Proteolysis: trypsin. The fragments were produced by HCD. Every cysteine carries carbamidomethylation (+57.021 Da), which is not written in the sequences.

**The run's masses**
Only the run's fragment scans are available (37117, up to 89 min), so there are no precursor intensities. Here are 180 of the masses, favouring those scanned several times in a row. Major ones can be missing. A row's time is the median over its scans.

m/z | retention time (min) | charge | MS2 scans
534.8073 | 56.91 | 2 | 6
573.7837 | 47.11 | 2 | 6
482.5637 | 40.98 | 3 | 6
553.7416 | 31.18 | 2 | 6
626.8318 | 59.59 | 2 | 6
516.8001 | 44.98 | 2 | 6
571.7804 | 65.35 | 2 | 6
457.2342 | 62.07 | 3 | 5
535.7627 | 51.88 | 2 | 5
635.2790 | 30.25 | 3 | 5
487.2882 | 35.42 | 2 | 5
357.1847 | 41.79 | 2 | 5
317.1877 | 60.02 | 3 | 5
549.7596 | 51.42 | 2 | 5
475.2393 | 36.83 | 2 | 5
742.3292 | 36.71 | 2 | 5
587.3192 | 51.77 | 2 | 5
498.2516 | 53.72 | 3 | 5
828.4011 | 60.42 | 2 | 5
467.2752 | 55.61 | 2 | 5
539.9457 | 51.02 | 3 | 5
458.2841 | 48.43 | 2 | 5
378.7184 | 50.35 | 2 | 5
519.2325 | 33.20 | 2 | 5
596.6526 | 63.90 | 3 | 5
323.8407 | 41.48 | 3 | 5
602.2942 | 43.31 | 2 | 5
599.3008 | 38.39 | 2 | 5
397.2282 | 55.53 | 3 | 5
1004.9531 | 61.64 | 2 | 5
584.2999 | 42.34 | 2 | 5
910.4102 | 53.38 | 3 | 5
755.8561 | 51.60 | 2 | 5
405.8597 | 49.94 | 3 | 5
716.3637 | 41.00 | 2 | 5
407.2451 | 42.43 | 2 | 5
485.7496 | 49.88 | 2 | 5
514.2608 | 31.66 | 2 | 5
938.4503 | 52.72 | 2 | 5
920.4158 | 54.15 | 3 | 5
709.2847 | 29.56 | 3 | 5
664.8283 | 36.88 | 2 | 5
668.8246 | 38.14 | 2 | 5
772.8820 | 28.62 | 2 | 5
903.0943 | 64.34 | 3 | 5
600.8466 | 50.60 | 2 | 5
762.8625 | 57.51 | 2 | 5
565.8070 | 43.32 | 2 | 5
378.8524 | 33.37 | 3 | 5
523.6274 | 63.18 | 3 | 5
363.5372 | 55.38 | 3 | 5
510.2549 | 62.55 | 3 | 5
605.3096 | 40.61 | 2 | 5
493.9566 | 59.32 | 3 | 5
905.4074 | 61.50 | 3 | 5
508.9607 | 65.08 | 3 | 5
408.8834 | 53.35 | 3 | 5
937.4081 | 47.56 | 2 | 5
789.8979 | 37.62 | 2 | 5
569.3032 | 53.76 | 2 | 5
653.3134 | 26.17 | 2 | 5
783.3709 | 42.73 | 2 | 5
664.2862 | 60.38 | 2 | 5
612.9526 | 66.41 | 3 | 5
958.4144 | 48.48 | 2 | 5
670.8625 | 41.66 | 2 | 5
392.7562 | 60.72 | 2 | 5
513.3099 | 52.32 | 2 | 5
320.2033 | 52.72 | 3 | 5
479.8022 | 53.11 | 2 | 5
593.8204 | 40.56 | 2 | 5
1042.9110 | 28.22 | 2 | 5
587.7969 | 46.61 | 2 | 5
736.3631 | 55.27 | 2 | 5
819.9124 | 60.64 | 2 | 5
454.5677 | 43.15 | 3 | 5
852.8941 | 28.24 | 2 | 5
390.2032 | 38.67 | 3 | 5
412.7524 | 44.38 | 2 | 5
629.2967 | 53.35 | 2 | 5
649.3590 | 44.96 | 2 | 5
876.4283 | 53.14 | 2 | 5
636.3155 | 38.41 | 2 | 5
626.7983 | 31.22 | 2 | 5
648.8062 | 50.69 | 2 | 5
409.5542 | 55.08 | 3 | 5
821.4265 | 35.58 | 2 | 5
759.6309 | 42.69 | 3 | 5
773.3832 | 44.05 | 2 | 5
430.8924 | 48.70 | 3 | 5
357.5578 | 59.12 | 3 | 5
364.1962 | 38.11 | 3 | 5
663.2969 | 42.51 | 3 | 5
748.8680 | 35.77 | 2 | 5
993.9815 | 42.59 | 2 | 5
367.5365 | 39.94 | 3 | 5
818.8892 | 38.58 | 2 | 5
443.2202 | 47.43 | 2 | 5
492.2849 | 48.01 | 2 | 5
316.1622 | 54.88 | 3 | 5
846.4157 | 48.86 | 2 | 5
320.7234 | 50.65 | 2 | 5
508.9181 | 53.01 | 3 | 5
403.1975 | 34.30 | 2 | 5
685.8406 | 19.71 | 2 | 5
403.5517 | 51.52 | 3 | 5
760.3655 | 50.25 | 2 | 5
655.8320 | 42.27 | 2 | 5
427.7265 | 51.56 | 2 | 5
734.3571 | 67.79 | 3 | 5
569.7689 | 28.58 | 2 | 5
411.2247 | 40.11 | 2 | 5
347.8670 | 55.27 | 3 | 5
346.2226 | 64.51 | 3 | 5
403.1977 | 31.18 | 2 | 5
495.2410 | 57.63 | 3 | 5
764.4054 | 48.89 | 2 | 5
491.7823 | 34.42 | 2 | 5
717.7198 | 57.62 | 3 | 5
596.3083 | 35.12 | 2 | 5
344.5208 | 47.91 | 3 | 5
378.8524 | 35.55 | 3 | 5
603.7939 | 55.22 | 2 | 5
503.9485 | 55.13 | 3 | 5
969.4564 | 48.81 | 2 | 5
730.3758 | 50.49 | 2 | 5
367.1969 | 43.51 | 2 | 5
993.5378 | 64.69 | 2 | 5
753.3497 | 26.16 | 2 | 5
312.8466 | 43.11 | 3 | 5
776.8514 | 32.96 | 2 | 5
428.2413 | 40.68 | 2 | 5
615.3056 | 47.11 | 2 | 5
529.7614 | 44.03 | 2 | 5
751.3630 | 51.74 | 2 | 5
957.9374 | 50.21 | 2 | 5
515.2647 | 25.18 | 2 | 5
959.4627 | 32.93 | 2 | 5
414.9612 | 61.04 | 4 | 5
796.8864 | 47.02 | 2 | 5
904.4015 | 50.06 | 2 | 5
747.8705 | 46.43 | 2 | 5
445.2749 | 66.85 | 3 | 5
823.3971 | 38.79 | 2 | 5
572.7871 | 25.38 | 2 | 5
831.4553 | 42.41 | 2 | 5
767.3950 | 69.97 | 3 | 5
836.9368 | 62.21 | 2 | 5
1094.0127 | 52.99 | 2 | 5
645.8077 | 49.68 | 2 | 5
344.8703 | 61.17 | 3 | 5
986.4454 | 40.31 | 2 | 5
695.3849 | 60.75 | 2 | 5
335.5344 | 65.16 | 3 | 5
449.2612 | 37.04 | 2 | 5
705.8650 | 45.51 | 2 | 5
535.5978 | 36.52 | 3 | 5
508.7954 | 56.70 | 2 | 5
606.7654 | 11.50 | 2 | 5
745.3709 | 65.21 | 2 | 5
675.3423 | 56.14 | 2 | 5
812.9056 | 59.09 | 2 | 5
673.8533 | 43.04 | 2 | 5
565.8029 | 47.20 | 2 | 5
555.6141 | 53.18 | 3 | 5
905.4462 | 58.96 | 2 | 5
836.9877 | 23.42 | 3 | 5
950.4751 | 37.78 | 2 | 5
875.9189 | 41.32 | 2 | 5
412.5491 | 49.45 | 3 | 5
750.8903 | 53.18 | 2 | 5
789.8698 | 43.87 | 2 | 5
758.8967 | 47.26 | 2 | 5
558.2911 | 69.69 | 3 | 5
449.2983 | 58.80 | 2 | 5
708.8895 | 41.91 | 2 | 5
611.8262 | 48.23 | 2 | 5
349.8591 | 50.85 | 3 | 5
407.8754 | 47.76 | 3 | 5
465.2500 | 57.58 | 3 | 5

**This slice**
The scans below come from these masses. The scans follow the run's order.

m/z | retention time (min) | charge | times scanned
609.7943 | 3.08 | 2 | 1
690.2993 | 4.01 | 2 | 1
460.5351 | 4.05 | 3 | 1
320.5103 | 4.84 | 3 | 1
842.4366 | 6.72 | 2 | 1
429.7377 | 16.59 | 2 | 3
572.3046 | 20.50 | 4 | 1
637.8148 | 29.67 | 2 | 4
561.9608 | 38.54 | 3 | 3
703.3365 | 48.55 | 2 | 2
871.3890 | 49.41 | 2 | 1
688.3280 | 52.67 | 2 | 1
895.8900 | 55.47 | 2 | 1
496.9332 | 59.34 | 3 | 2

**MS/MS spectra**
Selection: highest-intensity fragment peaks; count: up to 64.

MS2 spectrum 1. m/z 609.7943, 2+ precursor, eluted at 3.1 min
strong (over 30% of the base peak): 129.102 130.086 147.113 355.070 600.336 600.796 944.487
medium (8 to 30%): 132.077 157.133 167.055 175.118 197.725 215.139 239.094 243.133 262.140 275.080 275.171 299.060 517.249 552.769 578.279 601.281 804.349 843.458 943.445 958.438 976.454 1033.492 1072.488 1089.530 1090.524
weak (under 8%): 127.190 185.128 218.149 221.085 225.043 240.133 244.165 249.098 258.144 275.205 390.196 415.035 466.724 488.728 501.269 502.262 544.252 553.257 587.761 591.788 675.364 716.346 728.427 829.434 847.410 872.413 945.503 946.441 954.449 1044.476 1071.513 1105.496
Ranking:
1. NCTDKPLDGAK	0.99
Interpreted peaks:
y1-18	129.102
y1-17	130.086
y1	147.113
y2	218.149
y3-17	258.144
b2	275.080
y3	275.171
y4	390.196
y10-17(2+)	544.252
y10(2+)	552.769
y6	600.336
p-18(2+)	600.796
p-17(2+)	601.281
y7	728.427
y8	843.458
y9	944.487

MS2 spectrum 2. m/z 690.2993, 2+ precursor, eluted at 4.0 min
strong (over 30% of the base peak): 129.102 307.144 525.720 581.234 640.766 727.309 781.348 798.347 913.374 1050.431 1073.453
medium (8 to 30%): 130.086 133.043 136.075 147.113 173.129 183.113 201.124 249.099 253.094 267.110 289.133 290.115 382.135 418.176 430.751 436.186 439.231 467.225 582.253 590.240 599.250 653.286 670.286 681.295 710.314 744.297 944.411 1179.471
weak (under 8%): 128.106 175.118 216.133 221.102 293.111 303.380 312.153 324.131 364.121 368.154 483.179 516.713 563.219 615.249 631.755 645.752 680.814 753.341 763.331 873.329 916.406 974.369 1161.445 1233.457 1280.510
Ranking:
1. VTEHDAGAYECK	0.99
Interpreted peaks:
y1-18	129.102
y1-17	130.086
Imm-C(cam)	133.043
Imm-Y	136.075
y1	147.113
a2	173.129
b2-18	183.113
b2	201.124
internal-EH-18	249.099
internal-HD	253.094
internal-EH	267.110
y2-18	289.133
y2-17	290.115
internal-YE	293.111
y2	307.144
b3-18	312.153
internal-HDA	324.131
internal-TEH	368.154
internal-EHD	382.135
y3-18	418.176
y3	436.186
a4	439.231
b4	467.225
y9-18(2+)	516.713
y9(2+)	525.720
y4-18	581.234
b5	582.253
y10(2+)	590.240
y4	599.250
y11-18(2+)	631.755
y11(2+)	640.766
b6	653.286
y5	670.286
p-18(2+)	681.295
b7	710.314
y6	727.309
b8-18	763.331
b8	781.348
y7	798.347
y8	913.374
b9	944.411
y9	1050.431
b10	1073.453
y10	1179.471

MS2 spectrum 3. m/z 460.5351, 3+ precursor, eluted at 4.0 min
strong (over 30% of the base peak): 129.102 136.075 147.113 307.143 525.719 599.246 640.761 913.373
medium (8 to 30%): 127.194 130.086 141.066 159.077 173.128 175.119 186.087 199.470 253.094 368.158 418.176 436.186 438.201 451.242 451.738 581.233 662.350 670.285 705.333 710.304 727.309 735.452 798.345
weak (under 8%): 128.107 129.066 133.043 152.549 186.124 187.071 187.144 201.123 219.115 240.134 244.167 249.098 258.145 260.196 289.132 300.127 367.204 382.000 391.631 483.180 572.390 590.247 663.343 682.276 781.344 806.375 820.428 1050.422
The same neutral mass as scan 2, in a different charge state and at about the same time. Shared peaks include scan 2's y5, y6, y7, y8, y9, y9(2+), y10(2+) and y11(2+).
Ranking:
1. VTEHDAGAYECK	0.99
Interpreted peaks:
internal-AG	129.066
y1-18	129.102
y1-17	130.086
Imm-C(cam)	133.043
Imm-Y	136.075
y1	147.113
internal-DA-28	159.077
a2	173.128
internal-DA	187.071
b2	201.123
internal-HD	253.094
y2-18	289.132
y4(2+)	300.127
y2	307.143
internal-TEH	368.158
y3-18	418.176
y3	436.186
internal-TEHD	483.180
y9(2+)	525.719
y4-18	581.233
y10(2+)	590.247
y4	599.246
y11(2+)	640.761
y5	670.285
b7	710.304
y6	727.309
b8	781.344
y7	798.345
y8	913.373
y9	1050.422

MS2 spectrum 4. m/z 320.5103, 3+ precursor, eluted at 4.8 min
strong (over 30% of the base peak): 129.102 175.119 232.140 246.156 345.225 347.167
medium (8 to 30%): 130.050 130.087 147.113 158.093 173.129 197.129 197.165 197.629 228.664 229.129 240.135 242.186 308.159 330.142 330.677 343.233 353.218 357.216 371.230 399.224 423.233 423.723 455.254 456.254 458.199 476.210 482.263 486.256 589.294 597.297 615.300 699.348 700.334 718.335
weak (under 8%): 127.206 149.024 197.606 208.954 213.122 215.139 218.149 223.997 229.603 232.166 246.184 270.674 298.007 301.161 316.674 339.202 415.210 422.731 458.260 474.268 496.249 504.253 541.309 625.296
Ranking:
1. KLDEEVAR	0.99
Interpreted peaks:
y1-17	158.093
y1	175.119
y2-17	229.129
b2	242.186
y2	246.156
b3-18	339.202
y3	345.225
b3	357.216
y4-18	456.254
a4	458.260
y4	474.268
b4	486.256
b5	615.300
y6-18	700.334
y6	718.335

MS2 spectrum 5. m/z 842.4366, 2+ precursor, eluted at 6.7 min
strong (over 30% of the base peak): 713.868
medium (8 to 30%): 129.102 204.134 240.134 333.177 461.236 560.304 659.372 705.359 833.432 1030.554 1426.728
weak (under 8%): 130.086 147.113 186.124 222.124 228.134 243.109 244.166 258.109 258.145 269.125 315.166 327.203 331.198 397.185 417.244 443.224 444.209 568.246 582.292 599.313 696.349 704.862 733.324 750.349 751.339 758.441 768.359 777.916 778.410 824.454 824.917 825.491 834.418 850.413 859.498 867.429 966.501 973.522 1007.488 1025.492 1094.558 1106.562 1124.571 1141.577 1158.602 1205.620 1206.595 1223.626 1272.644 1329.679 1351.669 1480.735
Ranking:
1. EKPGNQGNTVVVQEGK	0.98
Interpreted peaks:
y1-18	129.102
y1-17	130.086
y1	147.113
y2-18	186.124
y2	204.134
internal-VQ	228.134
b2-18	240.134
internal-NQ	243.109
internal-QE	258.109
b2	258.145
internal-PGN	269.125
y3-18	315.166
a3	327.203
y3	333.177
internal-PGNQ	397.185
y4-18	443.224
y4-17	444.209
y4	461.236
y5	560.304
internal-PGNQGN	568.246
y6	659.372
y14-18(2+)	704.862
y14-17(2+)	705.359
y14(2+)	713.868
y7	758.441
y15(2+)	777.916
y15(2+) M+1	778.410
p-18(2+)	833.432
b10-18	1007.488
b10	1025.492
y10	1030.554
b11-18	1106.562
b11	1124.571
y11-17	1141.577
y11	1158.602
b12-18	1205.620
y12	1272.644
y13	1329.679
y14	1426.728
b14	1480.735

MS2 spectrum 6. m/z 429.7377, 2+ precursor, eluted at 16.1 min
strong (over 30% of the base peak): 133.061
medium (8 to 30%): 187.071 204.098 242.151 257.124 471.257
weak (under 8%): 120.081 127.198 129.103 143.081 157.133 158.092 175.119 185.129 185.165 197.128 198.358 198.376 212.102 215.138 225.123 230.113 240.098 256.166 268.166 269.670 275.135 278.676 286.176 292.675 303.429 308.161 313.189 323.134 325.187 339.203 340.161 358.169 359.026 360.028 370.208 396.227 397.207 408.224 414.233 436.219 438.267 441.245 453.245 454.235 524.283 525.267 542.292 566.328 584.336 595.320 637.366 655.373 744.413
Ranking:
1. LQATQLGQ	0.70
Interpreted peaks:
y2-17	187.071
y2	204.098
b2-17	225.123
b2	242.151
b3	313.189
b4-18	396.227
b4-17	397.207
b4	414.233
b5-18	524.283
b5-17	525.267
b5	542.292
b6-18	637.366
b6	655.373

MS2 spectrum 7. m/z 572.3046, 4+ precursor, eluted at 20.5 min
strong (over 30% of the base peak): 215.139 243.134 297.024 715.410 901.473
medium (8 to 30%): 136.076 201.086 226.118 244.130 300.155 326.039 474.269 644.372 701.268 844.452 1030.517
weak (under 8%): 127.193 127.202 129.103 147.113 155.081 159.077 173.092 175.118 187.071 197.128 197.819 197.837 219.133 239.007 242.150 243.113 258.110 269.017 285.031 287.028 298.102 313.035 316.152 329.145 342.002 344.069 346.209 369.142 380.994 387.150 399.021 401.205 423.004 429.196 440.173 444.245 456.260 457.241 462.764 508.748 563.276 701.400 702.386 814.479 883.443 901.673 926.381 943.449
Ranking:
1. AEAQSRAEAARIEGEAAVQQAK at M+2	0.90
Interpreted peaks:
y1-18	129.103
y1	147.113
a2	173.092
b2	201.086
internal-AAV	242.150
a3	244.130
internal-GEA	258.110
internal-IEG	300.155
internal-EAQ	329.145
y3	346.209
internal-EGEA	387.150
internal-IEGE	429.196
y4-18	456.260
y4-17	457.241
y4	474.269
y6	644.372
y7	715.410
y8	844.452
y9	901.473
y10	1030.517

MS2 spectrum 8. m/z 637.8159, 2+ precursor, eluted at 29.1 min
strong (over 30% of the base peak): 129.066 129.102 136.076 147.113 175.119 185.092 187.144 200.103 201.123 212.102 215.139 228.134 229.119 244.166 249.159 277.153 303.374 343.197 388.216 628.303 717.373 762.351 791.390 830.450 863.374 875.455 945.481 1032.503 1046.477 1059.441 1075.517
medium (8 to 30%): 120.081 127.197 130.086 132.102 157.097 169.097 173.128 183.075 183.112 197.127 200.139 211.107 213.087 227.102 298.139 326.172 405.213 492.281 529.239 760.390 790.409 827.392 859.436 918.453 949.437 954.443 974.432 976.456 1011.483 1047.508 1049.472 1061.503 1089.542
Ranking:
1. AGGGSDIDTLGSPK	0.99
Interpreted peaks:
b2	129.066
y1-18	129.102
y1-17	130.086
y1	147.113
y2	244.166
y4	388.216
y7	717.373
y8	830.450
y9	945.481
y10	1032.503
y11	1089.542

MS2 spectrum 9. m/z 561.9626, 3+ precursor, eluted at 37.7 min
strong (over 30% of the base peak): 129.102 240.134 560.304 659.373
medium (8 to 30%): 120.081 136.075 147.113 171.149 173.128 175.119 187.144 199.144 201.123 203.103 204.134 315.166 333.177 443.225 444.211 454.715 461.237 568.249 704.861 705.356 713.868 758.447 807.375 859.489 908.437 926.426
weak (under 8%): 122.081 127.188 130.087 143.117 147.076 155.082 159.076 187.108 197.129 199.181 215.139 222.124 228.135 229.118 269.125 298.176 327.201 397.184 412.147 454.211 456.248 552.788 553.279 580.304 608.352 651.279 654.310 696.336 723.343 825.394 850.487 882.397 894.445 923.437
Same neutral mass as scan 5, in a different charge state, but 31 min later. Shared peaks include scan 5's y1, y2, y3, y4, y5, y6, y7 and y14(2+).
Ranking:
1. EKPGNQGNTVVVQEGK	0.99
Interpreted peaks:
y1-18	129.102
y1-17	130.087
y1	147.113
internal-PG	155.082
internal-VV-28	171.149
internal-TV-28	173.128
y2-17	187.108
internal-VV	199.144
internal-TV	201.123
y2	204.134
internal-VQ	228.135
b2-18	240.134
internal-PGN	269.125
y3-18	315.166
a3	327.201
y3	333.177
internal-PGNQ	397.184
y4-18	443.225
y4-17	444.211
b9-18(2+)	454.715
internal-VVQE	456.248
y4	461.237
y5	560.304
internal-PGNQGN	568.249
y6	659.373
y14-18(2+)	704.861
y14-17(2+)	705.356
y14(2+)	713.868
y7	758.447
b8-18	807.375
y8	859.489
b9	926.426

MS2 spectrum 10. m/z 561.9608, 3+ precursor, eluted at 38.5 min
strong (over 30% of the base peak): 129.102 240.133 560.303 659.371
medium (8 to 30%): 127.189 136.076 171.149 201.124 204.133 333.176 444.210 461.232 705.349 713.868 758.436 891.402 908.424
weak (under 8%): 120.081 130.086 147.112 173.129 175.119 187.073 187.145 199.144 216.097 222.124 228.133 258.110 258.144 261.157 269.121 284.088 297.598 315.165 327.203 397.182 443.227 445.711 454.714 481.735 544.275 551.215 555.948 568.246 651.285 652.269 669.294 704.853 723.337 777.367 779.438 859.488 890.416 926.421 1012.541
Same neutral mass as scan 5, at another charge, but 32 min later. The peaks in common include that scan's y1, y2, y3, y4, y5, y6, y7 and y14(2+).
Ranking:
1. EKPGNQGNTVVVQEGK	0.99
Interpreted peaks:
y1-18	129.102
y1-17	130.086
y1	147.112
internal-VV-28	171.149
internal-TV-28	173.129
internal-VV	199.144
internal-TV	201.124
y2	204.133
internal-NT	216.097
internal-VQ	228.133
b2-18	240.133
internal-QE	258.110
b2	258.144
y3-18	315.165
a3	327.203
y3	333.176
internal-PGNQ	397.182
y4-18	443.227
y4-17	444.210
b9-18(2+)	454.714
y4	461.232
p-18(3+)	555.948
y5	560.303
internal-PGNQGN	568.246
y6	659.371
y14-18(2+)	704.853
y14-17(2+)	705.349
y14(2+)	713.868
y7	758.436
y8	859.488
b9-18	908.424
b9	926.421
y10-18	1012.541

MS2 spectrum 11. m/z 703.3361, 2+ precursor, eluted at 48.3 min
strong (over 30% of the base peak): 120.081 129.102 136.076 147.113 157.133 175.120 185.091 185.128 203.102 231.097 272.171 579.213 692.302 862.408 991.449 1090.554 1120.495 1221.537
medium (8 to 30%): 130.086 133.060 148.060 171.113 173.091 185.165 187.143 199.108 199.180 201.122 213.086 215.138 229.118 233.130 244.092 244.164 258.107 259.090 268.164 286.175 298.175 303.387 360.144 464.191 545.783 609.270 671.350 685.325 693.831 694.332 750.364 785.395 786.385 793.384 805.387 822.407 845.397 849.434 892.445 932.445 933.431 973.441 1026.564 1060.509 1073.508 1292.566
Ranking:
1. LATEEGLLDCER	0.99
Interpreted peaks:
a2	157.133
y1	175.120
b2	185.128
b3-18	268.164
b3	286.175
y3	464.191
y4	579.213
y5	692.302
p-18(2+)	694.332
y6	805.387
y7	862.408
y8-18	973.441
y8	991.449
y9	1120.495
y10	1221.537
y11	1292.566

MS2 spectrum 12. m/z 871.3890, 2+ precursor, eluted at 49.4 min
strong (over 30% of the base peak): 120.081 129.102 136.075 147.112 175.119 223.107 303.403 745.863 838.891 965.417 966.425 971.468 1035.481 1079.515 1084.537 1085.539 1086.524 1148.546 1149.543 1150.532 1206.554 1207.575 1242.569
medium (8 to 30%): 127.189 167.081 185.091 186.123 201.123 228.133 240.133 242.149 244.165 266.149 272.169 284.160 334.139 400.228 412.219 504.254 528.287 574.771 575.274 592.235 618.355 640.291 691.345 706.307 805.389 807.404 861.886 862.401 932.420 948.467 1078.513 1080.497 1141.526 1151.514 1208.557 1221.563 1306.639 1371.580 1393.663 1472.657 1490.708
Ranking: no reliable match

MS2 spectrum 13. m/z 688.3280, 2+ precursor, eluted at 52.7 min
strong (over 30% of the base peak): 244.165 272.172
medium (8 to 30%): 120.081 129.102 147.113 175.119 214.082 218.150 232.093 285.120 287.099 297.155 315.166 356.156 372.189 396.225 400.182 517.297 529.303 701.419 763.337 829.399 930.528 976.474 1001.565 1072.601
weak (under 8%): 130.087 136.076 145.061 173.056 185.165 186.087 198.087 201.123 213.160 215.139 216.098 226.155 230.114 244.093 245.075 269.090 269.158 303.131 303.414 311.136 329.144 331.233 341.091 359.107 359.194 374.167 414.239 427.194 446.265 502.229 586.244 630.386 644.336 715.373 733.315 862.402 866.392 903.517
Ranking:
1. DGNLFNADGIDPK	0.99
Interpreted peaks:
Imm-F	120.081
y1-18	129.102
y1-17	130.087
a2	145.061
y1	147.113
b2	173.056
y2-18	226.155
internal-ADG	244.093
y2	244.165
b3-18	269.090
b3	287.099
y3	359.194
a4	372.189
b4	400.182
y5	529.303
y8	829.399
y9	976.474
Probably co-isolated: SGSAAATQAIADIAK/2 at m/z 687.87, with y2 218.150, b3 232.093, b4 303.131, y3 331.233, b5 374.167, y5 517.297, y6 630.386, y7 701.419, y9 930.528, y10 1001.565, y11 1072.601

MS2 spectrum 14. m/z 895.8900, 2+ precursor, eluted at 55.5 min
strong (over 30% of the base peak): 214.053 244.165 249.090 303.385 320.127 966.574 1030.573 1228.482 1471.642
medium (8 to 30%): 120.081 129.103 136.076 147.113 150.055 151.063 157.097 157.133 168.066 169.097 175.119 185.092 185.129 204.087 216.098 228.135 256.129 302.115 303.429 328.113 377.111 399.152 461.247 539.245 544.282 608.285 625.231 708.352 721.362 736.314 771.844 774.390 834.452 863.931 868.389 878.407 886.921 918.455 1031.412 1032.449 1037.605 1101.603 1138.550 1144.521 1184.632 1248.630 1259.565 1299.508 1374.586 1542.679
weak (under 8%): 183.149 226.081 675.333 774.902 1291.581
Ranking:
1. TM[+15.9949]APDDLYCFTTDPK	0.99
Interpreted peaks:
Imm-F	120.081
y1-18	129.103
Imm-Y	136.076
y1	147.113
b2-64	185.092
y2	244.165
b2	249.090
b3-64	256.129
b3-18	302.115
b3	320.127
internal-PDD	328.113
internal-APDD	399.152
y6	708.352
y13(2+)	771.844
y7	868.389
y10	1259.565
y11	1374.586
y12	1471.642
y13	1542.679
Probably co-isolated: ALENDM[+15.9949]APVLIM[+15.9949]ATNR/2 at m/z 895.95, with y1 175.119, b2 185.129, y4 461.247, y5 608.285, y6 721.362, y7 834.452, y9 1030.573, y10 1101.603

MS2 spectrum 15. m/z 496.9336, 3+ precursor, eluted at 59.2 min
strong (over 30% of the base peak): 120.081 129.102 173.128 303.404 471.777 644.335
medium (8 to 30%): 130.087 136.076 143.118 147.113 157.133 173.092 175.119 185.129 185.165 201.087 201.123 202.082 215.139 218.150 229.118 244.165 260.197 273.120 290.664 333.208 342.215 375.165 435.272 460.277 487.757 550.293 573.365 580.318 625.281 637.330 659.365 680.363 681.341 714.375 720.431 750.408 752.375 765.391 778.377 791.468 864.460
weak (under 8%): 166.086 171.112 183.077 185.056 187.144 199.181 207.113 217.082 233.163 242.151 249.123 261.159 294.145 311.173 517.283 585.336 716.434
Ranking: no reliable match

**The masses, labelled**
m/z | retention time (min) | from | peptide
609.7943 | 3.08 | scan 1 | NCTDKPLDGAK
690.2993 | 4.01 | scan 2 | VTEHDAGAYECK
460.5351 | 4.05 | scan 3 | VTEHDAGAYECK
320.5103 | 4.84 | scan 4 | KLDEEVAR
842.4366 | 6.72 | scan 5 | EKPGNQGNTVVVQEGK
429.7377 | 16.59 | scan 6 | LQATQLGQ (uncertain)
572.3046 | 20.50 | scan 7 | AEAQSRAEAARIEGEAAVQQAK at M+2
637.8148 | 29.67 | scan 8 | AGGGSDIDTLGSPK
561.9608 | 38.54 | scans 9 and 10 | EKPGNQGNTVVVQEGK
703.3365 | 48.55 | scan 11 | LATEEGLLDCER
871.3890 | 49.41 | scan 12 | unknown
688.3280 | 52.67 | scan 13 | DGNLFNADGIDPK
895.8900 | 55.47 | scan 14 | TM[+15.9949]APDDLYCFTTDPK
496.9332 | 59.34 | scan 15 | unknown